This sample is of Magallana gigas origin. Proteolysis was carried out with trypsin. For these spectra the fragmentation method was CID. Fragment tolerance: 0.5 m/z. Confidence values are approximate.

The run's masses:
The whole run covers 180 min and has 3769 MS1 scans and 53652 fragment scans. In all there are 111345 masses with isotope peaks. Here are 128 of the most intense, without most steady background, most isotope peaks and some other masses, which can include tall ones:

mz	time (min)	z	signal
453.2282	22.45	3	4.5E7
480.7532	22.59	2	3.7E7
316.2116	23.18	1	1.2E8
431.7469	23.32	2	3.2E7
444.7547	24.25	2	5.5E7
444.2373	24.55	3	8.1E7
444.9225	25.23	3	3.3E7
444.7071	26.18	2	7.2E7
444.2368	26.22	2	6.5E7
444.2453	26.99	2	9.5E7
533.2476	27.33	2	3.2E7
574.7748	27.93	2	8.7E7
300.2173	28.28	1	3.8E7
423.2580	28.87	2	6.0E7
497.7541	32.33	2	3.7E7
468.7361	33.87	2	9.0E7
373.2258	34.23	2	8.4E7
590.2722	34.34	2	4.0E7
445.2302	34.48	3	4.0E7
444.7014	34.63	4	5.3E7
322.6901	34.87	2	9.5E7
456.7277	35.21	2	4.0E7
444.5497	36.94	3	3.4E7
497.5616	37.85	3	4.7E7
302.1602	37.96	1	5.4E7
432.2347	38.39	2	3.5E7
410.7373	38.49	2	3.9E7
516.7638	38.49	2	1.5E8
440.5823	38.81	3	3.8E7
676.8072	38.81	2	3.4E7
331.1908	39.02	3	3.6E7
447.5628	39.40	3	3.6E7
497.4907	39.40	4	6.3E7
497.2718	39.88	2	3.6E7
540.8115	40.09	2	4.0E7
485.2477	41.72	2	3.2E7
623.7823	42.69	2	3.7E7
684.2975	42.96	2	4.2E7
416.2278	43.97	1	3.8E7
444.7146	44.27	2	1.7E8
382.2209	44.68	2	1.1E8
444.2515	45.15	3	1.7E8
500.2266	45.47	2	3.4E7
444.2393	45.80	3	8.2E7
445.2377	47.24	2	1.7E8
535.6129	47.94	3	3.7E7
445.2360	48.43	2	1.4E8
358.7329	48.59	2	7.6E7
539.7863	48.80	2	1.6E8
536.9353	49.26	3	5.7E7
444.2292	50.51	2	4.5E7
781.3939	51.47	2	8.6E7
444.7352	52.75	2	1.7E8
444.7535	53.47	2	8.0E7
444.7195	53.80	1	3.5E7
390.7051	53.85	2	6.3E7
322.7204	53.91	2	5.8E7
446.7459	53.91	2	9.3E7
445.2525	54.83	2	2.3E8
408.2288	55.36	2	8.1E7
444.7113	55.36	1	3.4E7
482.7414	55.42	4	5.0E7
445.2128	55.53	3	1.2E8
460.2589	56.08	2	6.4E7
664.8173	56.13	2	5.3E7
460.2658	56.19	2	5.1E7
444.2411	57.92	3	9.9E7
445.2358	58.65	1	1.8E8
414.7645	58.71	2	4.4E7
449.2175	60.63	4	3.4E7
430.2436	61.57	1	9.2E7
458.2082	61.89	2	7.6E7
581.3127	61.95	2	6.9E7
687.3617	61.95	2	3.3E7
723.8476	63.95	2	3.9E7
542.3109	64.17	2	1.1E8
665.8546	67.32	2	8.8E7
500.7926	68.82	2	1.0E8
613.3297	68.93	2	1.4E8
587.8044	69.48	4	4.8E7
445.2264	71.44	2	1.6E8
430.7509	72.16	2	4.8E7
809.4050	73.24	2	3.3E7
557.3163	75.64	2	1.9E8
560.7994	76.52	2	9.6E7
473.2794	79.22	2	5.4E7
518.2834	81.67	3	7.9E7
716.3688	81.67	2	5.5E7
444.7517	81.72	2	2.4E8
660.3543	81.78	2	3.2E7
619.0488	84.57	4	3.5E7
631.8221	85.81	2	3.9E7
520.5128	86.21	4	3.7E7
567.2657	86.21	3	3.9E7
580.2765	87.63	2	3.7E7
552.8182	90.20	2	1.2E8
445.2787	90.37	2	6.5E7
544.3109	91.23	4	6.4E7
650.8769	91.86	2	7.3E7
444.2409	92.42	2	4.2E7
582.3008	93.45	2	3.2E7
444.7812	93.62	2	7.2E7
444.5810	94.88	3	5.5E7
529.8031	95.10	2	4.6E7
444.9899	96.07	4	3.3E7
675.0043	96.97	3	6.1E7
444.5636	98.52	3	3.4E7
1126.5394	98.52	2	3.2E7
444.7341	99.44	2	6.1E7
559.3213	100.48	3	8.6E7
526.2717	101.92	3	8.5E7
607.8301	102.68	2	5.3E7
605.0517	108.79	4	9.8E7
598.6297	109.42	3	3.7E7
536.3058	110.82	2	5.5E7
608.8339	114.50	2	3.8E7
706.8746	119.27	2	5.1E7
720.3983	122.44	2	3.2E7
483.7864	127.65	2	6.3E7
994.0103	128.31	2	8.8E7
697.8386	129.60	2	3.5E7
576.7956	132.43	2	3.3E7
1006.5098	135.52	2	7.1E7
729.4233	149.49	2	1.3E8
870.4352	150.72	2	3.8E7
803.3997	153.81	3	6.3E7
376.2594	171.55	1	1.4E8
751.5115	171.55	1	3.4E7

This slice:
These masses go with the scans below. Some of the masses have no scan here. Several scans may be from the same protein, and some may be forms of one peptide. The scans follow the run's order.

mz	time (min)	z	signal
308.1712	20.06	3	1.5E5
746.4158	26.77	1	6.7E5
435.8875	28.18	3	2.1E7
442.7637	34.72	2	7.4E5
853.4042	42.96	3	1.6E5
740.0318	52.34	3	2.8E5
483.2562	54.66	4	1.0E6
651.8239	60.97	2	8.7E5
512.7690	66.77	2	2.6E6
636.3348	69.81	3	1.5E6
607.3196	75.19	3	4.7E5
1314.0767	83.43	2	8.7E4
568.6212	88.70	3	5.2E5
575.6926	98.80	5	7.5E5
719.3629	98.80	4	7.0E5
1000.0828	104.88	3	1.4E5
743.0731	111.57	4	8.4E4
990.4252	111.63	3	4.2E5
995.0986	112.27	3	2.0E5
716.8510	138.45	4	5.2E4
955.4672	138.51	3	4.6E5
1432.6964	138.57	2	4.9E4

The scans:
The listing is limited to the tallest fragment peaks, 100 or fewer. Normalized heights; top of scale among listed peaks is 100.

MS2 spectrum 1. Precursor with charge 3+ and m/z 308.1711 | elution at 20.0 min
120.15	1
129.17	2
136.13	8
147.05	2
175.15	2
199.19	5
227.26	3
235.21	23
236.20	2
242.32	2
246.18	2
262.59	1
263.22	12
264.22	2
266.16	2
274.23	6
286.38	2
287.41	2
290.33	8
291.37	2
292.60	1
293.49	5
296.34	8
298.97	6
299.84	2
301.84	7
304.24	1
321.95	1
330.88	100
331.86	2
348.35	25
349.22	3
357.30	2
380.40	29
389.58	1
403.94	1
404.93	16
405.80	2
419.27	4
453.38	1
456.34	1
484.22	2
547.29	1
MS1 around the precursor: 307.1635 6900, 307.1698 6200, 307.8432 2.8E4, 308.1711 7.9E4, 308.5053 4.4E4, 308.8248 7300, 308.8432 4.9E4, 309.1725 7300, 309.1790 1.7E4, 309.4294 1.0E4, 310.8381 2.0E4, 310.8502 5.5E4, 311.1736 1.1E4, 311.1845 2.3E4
Fragment assignments:
  175.15 y1 +R
  419.27 y3 +DE
  274.23 y4 2+ +K
  330.88 y5 2+ +I
  380.40 y6 2+ +V
  263.22 b2 +YV
  235.21 a2
  348.35 a3
Peptide matches: {"YVIKDER": "98%"}

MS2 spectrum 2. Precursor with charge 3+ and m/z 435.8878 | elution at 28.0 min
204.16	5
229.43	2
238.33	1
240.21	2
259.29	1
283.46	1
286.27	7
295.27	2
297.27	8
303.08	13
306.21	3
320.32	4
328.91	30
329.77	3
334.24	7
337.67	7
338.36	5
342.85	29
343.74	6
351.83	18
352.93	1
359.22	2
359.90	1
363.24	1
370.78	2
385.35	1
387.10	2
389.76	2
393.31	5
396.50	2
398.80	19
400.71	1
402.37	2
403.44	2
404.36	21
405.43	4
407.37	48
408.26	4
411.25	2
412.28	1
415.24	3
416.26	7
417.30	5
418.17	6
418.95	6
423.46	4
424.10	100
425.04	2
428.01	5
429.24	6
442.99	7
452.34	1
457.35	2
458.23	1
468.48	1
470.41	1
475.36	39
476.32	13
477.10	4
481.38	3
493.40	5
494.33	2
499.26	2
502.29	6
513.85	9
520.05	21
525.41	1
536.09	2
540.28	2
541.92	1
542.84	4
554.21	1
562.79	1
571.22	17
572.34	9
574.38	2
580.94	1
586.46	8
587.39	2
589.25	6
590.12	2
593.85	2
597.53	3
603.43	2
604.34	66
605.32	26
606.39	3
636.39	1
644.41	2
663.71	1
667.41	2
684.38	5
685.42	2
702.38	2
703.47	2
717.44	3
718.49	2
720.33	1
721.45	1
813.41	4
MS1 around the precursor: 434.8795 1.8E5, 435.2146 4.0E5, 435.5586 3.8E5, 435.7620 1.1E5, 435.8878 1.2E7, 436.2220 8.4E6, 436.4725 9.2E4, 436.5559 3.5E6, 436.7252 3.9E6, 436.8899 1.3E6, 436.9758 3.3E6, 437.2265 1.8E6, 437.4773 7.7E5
Fragment assignments:
  475.36 y4
  603.43 y5 +Q
  297.27 y8 3+ +GID
  418.17 b3 +EQC[Carbamidomethyl]
  407.37 b7-H2O 2+ or y7-H2O 2+
  571.22 b10-H2O 2+ or b5-NH3
  476.32 y4 isotope
Peptide matches: {"EQC[Carbamidomethyl]GIDQKSLK": "60%"}

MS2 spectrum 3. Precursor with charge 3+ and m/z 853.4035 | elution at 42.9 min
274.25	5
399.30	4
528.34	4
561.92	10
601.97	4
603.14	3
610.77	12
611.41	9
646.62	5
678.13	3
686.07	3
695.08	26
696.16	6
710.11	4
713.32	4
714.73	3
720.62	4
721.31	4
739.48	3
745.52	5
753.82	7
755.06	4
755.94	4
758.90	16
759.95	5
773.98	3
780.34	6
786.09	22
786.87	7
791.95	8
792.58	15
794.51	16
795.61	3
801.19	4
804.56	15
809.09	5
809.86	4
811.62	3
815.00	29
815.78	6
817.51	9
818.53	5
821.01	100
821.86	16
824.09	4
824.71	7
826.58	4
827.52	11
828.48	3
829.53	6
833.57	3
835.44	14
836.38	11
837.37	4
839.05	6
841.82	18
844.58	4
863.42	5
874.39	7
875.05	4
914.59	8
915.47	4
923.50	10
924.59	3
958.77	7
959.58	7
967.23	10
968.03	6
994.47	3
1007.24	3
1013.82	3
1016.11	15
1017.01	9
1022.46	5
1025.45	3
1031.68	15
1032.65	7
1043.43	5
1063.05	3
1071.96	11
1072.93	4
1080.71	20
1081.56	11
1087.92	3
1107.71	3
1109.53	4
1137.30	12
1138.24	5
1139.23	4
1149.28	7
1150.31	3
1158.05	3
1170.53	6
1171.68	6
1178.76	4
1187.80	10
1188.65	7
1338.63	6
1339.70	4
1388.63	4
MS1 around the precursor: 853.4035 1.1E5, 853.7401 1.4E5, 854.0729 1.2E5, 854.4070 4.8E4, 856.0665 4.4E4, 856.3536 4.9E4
Fragment assignments:
  399.30 y3 +DHK
  1080.71 b20 2+
  1016.11 y19-H2O 2+
  1071.96 b20-NH3 2+ or b20-H2O 2+
Peptide matches: {"EEHNISITGQVPGSMYTALMDHK": "35%"}

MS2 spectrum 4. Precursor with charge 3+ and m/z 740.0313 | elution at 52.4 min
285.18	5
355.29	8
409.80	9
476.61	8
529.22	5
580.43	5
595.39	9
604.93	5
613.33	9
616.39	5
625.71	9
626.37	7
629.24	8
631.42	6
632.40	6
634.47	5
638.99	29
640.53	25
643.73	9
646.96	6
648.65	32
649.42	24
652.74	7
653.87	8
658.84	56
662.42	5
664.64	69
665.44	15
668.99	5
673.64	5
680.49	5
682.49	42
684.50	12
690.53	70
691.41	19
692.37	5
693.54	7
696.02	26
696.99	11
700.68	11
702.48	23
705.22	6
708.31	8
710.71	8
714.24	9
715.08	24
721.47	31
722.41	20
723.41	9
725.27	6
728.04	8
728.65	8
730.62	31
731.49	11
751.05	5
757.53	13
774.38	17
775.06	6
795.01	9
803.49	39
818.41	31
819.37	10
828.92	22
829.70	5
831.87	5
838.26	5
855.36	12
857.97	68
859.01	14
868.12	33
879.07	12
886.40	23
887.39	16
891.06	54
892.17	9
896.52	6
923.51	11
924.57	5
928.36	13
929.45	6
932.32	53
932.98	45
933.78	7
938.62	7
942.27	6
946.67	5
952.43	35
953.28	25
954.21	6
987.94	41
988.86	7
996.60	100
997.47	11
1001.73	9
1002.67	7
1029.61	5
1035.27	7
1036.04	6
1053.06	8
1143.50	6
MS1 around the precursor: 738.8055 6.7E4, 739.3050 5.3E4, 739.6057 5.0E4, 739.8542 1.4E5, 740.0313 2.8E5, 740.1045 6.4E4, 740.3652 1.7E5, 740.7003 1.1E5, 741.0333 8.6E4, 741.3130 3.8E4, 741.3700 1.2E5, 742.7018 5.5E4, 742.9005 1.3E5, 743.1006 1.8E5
Fragment assignments: none made
Peptide matches: unidentified

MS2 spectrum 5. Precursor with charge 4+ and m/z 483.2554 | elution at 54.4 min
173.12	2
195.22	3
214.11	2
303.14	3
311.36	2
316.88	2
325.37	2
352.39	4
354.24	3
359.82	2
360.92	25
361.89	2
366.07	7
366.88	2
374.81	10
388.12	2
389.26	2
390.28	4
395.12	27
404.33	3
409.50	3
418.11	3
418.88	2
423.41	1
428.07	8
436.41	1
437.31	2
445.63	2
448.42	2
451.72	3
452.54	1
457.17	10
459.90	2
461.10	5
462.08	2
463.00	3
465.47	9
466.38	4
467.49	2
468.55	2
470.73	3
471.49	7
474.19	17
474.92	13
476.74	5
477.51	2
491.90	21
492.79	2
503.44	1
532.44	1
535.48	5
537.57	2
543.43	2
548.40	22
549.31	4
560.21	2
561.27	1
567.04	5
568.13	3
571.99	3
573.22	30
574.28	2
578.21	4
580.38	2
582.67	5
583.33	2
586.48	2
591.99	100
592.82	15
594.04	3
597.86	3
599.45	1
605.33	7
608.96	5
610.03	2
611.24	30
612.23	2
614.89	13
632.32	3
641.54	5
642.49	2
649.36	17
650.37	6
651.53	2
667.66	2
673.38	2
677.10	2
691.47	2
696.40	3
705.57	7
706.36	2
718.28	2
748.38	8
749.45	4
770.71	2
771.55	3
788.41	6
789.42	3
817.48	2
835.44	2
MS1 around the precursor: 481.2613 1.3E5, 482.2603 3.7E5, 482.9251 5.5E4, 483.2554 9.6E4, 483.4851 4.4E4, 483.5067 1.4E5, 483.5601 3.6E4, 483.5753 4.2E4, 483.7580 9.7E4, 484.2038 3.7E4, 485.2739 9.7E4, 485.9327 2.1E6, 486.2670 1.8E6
Fragment assignments:
  303.14 y3 +GAR
  390.28 y4 +S
  788.41 y8
  491.90 y10 2+ +GH
  548.40 y11 2+ +I
  591.99 y12 2+ +S
  428.07 y13 3+ +V
  573.22 y18 3+
  611.24 y19 3+ +N
  214.11 b2 +VN
  649.36 b7
  748.38 b8 +V
  374.81 b8 2+
  474.92 b10 2+ +SI
  395.12 y12 3+ or y8 2+
  650.37 b7 isotope
  749.45 b8 isotope
  789.42 y8 isotope
Peptide matches: {"VNIHGGAVSIGHPIGMSGAR": "99%"}

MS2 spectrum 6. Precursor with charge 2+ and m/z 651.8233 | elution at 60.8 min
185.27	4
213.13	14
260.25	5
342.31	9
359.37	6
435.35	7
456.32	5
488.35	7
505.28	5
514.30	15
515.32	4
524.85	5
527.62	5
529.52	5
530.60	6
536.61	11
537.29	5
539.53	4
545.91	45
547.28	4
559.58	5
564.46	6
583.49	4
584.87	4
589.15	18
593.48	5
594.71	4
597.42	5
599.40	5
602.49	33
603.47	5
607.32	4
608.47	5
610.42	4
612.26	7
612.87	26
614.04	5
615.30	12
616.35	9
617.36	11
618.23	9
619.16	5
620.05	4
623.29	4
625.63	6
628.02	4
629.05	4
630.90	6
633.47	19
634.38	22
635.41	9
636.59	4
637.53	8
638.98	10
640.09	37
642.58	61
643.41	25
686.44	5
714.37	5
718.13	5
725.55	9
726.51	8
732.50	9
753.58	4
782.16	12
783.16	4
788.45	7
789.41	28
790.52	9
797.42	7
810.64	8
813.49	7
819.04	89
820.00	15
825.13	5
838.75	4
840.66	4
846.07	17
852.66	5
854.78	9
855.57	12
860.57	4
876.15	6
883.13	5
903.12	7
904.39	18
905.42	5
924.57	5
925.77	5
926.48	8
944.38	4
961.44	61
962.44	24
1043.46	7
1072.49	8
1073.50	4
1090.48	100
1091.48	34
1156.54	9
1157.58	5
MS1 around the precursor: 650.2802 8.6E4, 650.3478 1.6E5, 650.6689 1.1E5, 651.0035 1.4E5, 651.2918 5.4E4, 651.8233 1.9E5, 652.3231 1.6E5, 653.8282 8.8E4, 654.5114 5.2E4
Fragment assignments:
  260.25 y2 +LK
  359.37 y3 +V
  488.35 y4 +E
  617.36 y5 +E
  732.50 y6 +D
  789.41 y7 +G
  904.39 y8 +D
  961.44 y9 +G
  1090.48 y10 +E
  545.91 y10 2+
  602.49 y11 2+ +L
  213.13 b2 +VL
  514.30 b5 +EGD
  686.44 b7 +GD
  1043.46 b10 +EEV
  1156.54 b11 +L
  599.40 y5-H2O
  714.37 y6-H2O
  1072.49 y10-H2O
  797.42 b8-H2O
  342.31 b3 or y3-NH3
  642.58 precursor-H2O 2+
  515.32 b5 isotope
  790.52 y7 isotope
  905.42 y8 isotope
  962.44 y9 isotope
  1091.48 y10 isotope
  1157.58 b11 isotope
Peptide matches: {"VLEGDGDEEVLK": "99%"}

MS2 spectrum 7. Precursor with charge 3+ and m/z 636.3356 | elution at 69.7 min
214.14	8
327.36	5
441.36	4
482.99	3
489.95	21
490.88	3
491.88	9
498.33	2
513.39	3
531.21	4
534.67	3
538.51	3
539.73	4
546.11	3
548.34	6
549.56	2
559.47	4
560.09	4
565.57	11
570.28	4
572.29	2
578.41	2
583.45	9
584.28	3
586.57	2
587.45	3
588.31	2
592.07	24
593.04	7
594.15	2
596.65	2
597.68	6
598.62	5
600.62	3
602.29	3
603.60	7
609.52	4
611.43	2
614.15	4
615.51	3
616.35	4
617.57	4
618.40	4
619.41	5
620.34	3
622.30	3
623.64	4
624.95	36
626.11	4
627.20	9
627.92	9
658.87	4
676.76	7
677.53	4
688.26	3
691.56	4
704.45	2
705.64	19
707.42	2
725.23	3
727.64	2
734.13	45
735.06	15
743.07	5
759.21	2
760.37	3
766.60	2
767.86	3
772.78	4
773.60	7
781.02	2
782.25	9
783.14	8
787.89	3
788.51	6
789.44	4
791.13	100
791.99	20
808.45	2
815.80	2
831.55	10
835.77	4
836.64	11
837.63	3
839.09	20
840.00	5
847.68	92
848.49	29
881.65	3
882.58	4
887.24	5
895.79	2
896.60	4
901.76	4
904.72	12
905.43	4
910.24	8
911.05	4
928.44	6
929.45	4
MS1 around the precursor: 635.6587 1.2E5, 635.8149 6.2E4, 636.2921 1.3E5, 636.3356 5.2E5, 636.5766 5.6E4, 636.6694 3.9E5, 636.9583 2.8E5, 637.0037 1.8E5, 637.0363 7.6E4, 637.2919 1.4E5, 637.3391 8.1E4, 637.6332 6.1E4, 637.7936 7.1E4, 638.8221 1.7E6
Fragment assignments:
  788.51 y8
  592.07 y12 2+
  705.64 y15 2+ +GAV
  734.13 y16 2+ +G
  489.95 y16 3+
  791.13 y17 2+ +N
  847.68 y18 2+ +I
  565.57 y18 3+
  904.72 y19 2+ +N
  214.14 b2 +VN
  498.33 b5 +ING
  831.55 b18 2+
  491.88 y10 2+ or b11 2+
  789.44 y8 isotope
Peptide matches: {"VNINGGAVSIGHPIGMSGAR": "99%"}

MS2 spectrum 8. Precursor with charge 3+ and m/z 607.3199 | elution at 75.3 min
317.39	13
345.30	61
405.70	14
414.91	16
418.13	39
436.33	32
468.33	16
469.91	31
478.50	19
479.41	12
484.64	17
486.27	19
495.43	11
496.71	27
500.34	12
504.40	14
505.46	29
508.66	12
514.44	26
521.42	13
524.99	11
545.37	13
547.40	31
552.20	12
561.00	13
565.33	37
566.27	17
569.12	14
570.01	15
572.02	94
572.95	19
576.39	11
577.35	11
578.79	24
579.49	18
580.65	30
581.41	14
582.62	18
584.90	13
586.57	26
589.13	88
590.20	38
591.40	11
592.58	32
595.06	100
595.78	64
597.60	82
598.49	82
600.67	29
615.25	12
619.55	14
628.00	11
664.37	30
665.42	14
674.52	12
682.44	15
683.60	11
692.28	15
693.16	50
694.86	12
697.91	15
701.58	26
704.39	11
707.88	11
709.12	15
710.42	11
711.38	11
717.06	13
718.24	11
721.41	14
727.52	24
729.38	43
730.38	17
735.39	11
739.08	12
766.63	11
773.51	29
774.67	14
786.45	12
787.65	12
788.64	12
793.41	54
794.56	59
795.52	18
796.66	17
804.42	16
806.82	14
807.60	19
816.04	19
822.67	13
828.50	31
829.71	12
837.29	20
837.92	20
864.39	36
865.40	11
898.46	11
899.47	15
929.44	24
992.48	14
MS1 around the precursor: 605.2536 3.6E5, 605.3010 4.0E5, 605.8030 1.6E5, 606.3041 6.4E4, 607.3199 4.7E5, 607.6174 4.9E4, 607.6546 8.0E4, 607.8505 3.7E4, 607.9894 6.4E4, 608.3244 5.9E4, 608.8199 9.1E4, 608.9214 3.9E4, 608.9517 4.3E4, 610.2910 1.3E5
Fragment assignments:
  436.33 y4
  565.33 y5 +E
  664.37 y6 +V
  793.41 y7 +E
  864.39 y8 +A
  992.48 y9 +Q
  547.40 y10 2+ +T
  828.50 b8
  414.91 b8 2+
  514.44 b10 2+ +QA
  693.16 b13 2+ +EVE
  710.42 b7-NH3
  469.91 b9-H2O 2+
  727.52 b7 or b14-H2O 2+
  566.27 y5 isotope
  665.42 y6 isotope
  865.40 y8 isotope
Peptide matches: {"STKPLSLTQAEVESAMK": "99%"}

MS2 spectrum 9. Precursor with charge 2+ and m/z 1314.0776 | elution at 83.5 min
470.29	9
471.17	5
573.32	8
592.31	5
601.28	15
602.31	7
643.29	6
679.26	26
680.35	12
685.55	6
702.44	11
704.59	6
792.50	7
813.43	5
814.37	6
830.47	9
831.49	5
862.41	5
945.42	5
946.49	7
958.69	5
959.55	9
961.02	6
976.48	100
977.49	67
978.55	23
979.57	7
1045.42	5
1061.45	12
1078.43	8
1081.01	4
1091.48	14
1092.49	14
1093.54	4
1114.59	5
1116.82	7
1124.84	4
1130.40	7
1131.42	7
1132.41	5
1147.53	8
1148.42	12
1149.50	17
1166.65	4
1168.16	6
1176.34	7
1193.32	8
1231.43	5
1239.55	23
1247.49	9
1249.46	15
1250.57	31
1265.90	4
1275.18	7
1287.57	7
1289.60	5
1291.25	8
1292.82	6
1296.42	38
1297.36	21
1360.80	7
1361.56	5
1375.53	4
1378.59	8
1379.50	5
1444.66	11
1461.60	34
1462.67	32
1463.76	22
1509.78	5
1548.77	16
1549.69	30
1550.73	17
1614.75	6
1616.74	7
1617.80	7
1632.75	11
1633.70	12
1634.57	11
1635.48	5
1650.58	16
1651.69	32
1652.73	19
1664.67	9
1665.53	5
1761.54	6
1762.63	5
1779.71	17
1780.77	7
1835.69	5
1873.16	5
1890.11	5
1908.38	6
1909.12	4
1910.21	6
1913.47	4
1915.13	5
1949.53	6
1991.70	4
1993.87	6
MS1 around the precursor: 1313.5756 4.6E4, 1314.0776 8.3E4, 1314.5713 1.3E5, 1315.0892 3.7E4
Fragment assignments:
  592.31 y5
  679.26 y6 +S
  792.50 y7 +L
  976.48 y9 +PS
  1091.48 y10 +D
  1461.60 y14
  1548.77 y15 +S
  1078.43 b9
  1650.58 b15
  862.41 y8-NH3
  1231.43 y12-H2O
  1444.66 y14-NH3
  1991.70 y19-NH3
  601.28 b5-NH3
  702.44 b6-NH3
  830.47 b7-H2O
  945.42 b8-H2O
  946.49 b8-NH3
  1061.45 b9-NH3
  1147.53 b10-H2O
  1148.42 b10-NH3
  1632.75 b15-H2O
  1249.46 y12 or y23 2+
  602.31 b5-NH3 isotope
  680.35 y6 isotope
  977.49 y9 isotope
  1462.67 y14 isotope
  1633.70 b15-H2O isotope
Peptide matches: {"QFTQLTEDDSPDGTDPSLSTSNRD with an M+1 precursor": "80%"}

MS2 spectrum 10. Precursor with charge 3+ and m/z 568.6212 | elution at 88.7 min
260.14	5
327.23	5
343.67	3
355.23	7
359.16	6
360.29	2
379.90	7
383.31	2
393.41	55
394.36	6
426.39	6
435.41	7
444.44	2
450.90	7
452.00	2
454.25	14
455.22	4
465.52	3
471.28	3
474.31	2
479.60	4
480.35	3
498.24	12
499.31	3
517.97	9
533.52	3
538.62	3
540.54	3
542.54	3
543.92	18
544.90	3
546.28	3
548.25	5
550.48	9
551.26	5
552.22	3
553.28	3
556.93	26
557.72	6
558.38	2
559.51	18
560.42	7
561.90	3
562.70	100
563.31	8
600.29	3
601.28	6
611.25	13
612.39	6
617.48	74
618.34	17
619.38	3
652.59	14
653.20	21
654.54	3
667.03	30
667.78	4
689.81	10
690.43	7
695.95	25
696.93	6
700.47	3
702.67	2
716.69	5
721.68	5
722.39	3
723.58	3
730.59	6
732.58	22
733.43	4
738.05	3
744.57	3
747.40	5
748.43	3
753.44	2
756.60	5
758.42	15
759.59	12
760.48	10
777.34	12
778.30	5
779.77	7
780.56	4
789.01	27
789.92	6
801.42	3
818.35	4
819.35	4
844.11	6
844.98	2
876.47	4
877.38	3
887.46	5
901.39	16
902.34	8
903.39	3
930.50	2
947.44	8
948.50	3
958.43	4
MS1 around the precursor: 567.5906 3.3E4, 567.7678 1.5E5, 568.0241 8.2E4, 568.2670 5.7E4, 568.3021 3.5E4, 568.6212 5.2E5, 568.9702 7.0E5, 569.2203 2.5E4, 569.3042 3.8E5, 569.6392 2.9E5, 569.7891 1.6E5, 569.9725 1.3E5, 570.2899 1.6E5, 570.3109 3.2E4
Fragment assignments: none made
Peptide matches: no reliable match

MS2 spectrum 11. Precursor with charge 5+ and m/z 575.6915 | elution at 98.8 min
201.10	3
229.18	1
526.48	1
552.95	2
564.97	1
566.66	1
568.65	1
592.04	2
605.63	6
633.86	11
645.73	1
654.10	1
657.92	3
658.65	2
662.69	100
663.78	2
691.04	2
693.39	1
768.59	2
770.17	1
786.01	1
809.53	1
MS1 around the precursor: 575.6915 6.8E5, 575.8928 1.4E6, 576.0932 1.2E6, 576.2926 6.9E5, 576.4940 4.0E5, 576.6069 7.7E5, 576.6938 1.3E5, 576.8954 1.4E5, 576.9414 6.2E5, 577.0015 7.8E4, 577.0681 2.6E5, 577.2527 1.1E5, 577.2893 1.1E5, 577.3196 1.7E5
Fragment assignments:
  201.10 a2
Peptide matches: {"DLDLDMNKVNIHGGAVSIGHPIGMSGAR": "60%"}

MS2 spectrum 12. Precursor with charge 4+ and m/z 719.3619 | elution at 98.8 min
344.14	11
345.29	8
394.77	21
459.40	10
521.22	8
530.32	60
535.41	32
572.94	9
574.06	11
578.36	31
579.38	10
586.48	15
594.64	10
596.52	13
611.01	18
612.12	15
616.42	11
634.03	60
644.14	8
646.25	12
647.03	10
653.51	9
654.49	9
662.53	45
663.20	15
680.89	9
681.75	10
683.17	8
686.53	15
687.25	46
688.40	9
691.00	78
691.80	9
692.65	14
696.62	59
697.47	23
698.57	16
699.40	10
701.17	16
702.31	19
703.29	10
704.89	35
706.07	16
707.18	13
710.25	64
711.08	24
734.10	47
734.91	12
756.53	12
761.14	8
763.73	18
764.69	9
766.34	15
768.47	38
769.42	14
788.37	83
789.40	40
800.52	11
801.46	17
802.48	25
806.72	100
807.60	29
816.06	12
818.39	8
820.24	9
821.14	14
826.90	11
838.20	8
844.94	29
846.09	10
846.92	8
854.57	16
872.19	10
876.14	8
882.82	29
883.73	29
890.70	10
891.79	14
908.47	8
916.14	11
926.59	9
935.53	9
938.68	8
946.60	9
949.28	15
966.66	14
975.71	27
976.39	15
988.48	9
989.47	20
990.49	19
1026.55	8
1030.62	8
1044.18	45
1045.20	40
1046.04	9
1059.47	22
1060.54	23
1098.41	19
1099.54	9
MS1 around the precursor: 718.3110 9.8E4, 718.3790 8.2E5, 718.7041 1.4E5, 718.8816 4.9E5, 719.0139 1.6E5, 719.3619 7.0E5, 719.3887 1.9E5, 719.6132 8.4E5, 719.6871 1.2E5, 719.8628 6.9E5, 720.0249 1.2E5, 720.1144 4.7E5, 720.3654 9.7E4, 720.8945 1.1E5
Fragment assignments:
  521.22 y5
  578.36 y6 +G
  691.00 y7 +I
  788.37 y8 +P
  734.10 y16 2+
  802.48 y17 2+ +H
  535.41 y17 3+
  916.14 y19 2+ +NI
  644.14 y20 3+ +V
  768.47 y23 3+ +MNK
  806.72 y24 3+ +D
  344.14 b3 +DLD
  704.89 b12 2+
  1044.18 b20 2+ or b9
  579.38 y6 isotope
  691.80 y7 isotope
  789.40 y8 isotope
Peptide matches: {"DLDLDMNKVNIHGGAVSIGHPIGMSGAR": "99%"}

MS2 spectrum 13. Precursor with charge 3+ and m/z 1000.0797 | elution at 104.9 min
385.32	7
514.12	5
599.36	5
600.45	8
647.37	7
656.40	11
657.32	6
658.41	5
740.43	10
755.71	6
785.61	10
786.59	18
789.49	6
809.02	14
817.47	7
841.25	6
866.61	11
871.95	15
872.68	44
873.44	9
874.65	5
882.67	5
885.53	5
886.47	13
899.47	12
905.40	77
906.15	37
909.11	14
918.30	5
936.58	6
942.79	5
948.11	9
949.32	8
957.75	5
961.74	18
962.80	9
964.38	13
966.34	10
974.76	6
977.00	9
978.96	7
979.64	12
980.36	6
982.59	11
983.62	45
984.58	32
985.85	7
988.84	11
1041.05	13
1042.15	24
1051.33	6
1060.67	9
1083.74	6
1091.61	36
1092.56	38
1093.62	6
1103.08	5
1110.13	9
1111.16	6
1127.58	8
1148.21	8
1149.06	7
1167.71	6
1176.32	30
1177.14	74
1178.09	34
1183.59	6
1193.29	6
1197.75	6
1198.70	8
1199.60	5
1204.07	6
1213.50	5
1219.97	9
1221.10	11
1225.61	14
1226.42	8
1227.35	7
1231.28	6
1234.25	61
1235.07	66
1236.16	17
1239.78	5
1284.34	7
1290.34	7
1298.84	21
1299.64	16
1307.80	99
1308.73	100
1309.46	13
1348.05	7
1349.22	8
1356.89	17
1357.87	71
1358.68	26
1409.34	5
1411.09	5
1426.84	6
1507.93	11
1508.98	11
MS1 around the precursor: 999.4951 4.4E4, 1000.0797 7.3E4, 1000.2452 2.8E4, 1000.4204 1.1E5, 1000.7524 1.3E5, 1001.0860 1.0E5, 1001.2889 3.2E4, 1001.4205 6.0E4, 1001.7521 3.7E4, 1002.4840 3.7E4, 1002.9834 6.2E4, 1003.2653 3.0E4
Fragment assignments:
  740.43 y13 2+
  809.02 y14 2+ +H
  866.61 y15 2+ +D
  948.11 y16 2+ +Y
  983.62 y17 2+ +A
  1041.05 y18 2+ +D
  1091.61 y19 2+ +T
  1148.21 y20 2+ +L
  1176.32 y21 2+ +G
  1234.25 y22 2+ +D
  1307.80 y23 2+ +F
  1356.89 y24 2+ +V
  905.40 y24 3+
  385.32 b4
  647.37 b6 +FD
  817.47 b8 +GL
  909.11 b16 2+
  1426.84 b26 2+
Peptide matches: {"DGIVFDGLTDAYDHC[Carbamidomethyl]HMGNC[Carbamidomethyl]AENTASK": "99%"}

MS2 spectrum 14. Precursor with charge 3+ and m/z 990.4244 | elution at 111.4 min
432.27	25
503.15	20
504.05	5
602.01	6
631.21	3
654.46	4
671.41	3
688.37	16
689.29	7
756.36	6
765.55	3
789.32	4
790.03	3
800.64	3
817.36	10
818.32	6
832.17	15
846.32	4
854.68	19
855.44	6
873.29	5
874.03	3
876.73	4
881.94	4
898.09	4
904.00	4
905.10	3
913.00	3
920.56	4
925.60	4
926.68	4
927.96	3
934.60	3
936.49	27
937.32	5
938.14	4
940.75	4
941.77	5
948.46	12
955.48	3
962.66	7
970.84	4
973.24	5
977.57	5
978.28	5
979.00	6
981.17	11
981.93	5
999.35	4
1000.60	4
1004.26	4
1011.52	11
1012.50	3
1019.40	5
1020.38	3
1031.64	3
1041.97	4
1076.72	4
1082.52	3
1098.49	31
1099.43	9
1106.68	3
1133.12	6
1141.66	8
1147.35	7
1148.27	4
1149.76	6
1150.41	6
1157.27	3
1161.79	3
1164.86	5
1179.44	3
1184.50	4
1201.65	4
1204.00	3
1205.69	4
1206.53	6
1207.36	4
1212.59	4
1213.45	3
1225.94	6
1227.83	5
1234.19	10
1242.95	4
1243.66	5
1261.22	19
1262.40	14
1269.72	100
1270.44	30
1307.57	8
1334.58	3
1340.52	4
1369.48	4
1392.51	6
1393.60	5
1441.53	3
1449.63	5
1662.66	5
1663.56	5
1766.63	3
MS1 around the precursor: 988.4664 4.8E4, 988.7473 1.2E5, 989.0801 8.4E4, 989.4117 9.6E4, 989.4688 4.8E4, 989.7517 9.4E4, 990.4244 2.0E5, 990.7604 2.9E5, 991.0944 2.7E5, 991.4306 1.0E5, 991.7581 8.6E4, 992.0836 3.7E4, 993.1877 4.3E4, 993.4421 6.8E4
Fragment assignments:
  432.27 y3 +PC[Carbamidomethyl]R
  503.15 y4 +A
  631.21 y5 +Q
  688.37 y6 +G
  817.36 y7 +E
  948.46 y8 +M
  1019.40 y9 +A
  1147.35 y10 +Q
  1307.57 y11 +C[Carbamidomethyl]
  789.32 y14 2+ +GNV
  854.68 y15 2+ +M
  936.49 y16 2+ +Y
  756.36 b8
  999.35 b10 +NE
  1098.49 b11 +V
  1392.51 b13 +YM
  1662.66 b16 +GNV
  832.17 b16 2+
  1011.52 b19 2+ +C[Carbamidomethyl]QA
  1234.19 b23 2+
  1269.72 b24 2+ +A
  504.05 y4 isotope
  689.29 y6 isotope
  818.32 y7 isotope
  1020.38 y9 isotope
  1099.43 b11 isotope
  1148.27 y10 isotope
  1393.60 b13 isotope
  1663.56 b16 isotope
Peptide matches: {"AGIQGDDVNEVYMGNVC[Carbamidomethyl]QAMEGQAPC[Carbamidomethyl]R": "99%"}

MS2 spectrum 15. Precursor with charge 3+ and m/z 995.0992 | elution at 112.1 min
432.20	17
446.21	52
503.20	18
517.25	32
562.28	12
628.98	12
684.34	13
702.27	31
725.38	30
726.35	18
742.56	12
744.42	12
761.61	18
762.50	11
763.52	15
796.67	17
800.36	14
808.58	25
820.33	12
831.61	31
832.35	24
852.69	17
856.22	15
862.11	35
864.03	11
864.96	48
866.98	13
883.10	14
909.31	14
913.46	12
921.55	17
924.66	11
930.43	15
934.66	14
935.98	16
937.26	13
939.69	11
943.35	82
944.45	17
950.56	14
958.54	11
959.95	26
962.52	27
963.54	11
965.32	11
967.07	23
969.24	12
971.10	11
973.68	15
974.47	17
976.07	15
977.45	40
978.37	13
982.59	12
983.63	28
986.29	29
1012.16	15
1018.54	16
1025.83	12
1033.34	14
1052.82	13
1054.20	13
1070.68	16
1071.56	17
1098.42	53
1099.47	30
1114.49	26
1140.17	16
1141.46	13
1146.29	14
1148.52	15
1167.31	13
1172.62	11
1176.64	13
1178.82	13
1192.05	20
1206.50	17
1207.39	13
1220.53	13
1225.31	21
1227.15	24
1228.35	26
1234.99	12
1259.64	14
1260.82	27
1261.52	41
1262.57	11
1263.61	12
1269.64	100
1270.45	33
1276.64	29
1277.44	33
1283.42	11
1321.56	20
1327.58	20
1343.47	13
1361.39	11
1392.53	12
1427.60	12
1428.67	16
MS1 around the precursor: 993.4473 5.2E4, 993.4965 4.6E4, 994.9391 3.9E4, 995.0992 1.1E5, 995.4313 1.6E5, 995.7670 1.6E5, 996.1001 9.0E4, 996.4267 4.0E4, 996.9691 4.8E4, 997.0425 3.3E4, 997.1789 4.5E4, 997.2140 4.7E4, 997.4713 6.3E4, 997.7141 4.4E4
Fragment assignments:
  446.21 y3 +PC[Carbamidomethyl]R[Methyl]
  517.25 y4 +A
  702.27 y6 +GQ
  962.52 y8 +ME
  1033.34 y9 +A
  1321.56 y11 +C[Carbamidomethyl]Q
  796.67 y14 2+ +GNV
  862.11 y15 2+ +M
  943.35 y16 2+ +Y
  1114.49 y19 2+ +NEV
  1098.42 b11
  1261.52 b12 +Y
  1392.53 b13 +M
  725.38 b14 2+ +G
  976.07 b18 2+
  1141.46 b21 2+ +AME
  1269.64 b24 2+ +GQA
  684.34 y6-H2O
  831.61 y7 or b16 2+
  963.54 y8 isotope
  1099.47 b11 isotope
  1262.57 b12 isotope
Peptide matches: {"AGIQGDDVNEVYMGNVC[Carbamidomethyl]QAMEGQAPC[Carbamidomethyl]R[Methyl]": "30%"}

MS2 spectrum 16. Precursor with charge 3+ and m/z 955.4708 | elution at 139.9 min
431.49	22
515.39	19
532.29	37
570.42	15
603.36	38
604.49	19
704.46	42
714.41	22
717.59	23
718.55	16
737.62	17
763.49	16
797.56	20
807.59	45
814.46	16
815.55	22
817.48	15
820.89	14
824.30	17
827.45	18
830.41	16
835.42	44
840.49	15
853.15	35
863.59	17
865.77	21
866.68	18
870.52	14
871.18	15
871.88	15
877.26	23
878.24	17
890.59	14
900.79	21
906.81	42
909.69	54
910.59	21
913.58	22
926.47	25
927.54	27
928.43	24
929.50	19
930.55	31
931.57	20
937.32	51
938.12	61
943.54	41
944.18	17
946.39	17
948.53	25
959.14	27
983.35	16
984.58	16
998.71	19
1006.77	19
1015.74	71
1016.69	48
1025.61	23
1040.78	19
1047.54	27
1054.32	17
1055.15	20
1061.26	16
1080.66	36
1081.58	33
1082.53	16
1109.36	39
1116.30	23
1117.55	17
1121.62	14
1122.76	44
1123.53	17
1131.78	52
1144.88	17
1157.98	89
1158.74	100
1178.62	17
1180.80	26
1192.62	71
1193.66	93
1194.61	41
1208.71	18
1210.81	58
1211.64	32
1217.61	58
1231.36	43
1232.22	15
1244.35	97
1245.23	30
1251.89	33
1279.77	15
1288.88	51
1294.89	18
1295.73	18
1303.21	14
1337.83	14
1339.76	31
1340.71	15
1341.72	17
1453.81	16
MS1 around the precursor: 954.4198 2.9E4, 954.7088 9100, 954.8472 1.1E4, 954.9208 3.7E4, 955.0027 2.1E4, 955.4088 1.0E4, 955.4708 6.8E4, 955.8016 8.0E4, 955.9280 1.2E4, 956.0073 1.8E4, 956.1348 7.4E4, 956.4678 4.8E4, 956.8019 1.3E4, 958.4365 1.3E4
Fragment assignments:
  532.29 y5
  603.36 y6 +A
  704.46 y7 +T
  835.42 y8 +M
  948.53 y9 +L
  1047.54 y10 +V
  1025.61 y20 2+
  1061.26 y21 2+ +A
  1339.76 y27 2+
  737.62 b16 2+
  853.15 b18 2+ +C[Carbamidomethyl]A
  909.69 b19 2+ +L
  959.14 b20 2+ +V
  1015.74 b21 2+ +L
  1131.78 b23 2+ +MT
  1217.61 b25 2+ +AT
  1288.88 b27 2+ +AA
  1122.76 b23-H2O 2+
  1208.71 b25-H2O 2+
  1244.35 b26-H2O 2+
  1279.77 b27-H2O 2+
  817.48 b17 2+ or y8-H2O
  604.49 y6 isotope
Peptide matches: {"EGTVTAANASTLNDGAC[Carbamidomethyl]ALVLMTATAANR": "99%"}

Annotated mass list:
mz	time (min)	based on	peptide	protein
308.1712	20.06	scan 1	YVIKDER	Cytosolic purine 5'-nucleotidase (A0A8W8IQC2)
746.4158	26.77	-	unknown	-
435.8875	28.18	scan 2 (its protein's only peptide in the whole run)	EQC[Carbamidomethyl]GIDQKSLK (uncertain)	General transcription factor 3C polypeptide 1 (A0A8W8LL63), if the peptide is right (rests on one peptide)
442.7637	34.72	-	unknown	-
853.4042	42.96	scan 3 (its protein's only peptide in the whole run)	EEHNISITGQVPGSMYTALMDHK (only a guess)	Beta-mannosidase (A0A8W8MSF5), if the peptide is right (rests on one peptide)
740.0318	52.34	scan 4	unknown	-
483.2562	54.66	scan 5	VNIHGGAVSIGHPIGMSGAR	acetyl-CoA C-acetyltransferase (K1QD23)
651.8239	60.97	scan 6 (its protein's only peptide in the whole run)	VLEGDGDEEVLK	MD-2-related lipid-recognition domain-containing protein (A0A8W8K6F6) (rests on one peptide)
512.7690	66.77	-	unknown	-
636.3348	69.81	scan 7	VNINGGAVSIGHPIGMSGAR	a variant or close relative of acetyl-CoA C-acetyltransferase (K1QD23)
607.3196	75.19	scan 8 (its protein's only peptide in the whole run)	STKPLSLTQAEVESAMK	Anoctamin (A0A8W8HSI8) (rests on one peptide)
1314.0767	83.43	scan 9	QFTQLTEDDSPDGTDPSLSTSNRD with an M+1 precursor (uncertain)	Cytosolic purine 5'-nucleotidase (A0A8W8IQC2), if the peptide is right
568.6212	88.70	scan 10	unknown	-
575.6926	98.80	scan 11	DLDLDMNKVNIHGGAVSIGHPIGMSGAR (uncertain)	acetyl-CoA C-acetyltransferase (K1QD23), if the peptide is right
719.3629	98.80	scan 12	DLDLDMNKVNIHGGAVSIGHPIGMSGAR	acetyl-CoA C-acetyltransferase (K1QD23)
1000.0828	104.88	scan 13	DGIVFDGLTDAYDHC[Carbamidomethyl]HMGNC[Carbamidomethyl]AENTASK	acetyl-CoA C-acetyltransferase (K1QD23)
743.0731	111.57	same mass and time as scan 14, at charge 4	AGIQGDDVNEVYMGNVC[Carbamidomethyl]QAMEGQAPC[Carbamidomethyl]R	acetyl-CoA C-acetyltransferase (K1QD23)
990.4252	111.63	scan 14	AGIQGDDVNEVYMGNVC[Carbamidomethyl]QAMEGQAPC[Carbamidomethyl]R	acetyl-CoA C-acetyltransferase (K1QD23)
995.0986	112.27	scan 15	AGIQGDDVNEVYMGNVC[Carbamidomethyl]QAMEGQAPC[Carbamidomethyl]R[Methyl] (only a guess)	acetyl-CoA C-acetyltransferase (K1QD23), if the peptide is right
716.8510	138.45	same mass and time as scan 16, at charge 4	EGTVTAANASTLNDGAC[Carbamidomethyl]ALVLMTATAANR	acetyl-CoA C-acetyltransferase (K1QD23)
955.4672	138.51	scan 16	EGTVTAANASTLNDGAC[Carbamidomethyl]ALVLMTATAANR	acetyl-CoA C-acetyltransferase (K1QD23)
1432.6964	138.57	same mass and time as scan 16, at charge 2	EGTVTAANASTLNDGAC[Carbamidomethyl]ALVLMTATAANR	acetyl-CoA C-acetyltransferase (K1QD23)

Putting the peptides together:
- Scans 5, 7, 12, 13, 14 and 16: 6 peptides of acetyl-CoA C-acetyltransferase (CGI_10008443, K1QD23, Magallana gigas) or of its close relatives. Scans 11 and 15 may belong here too.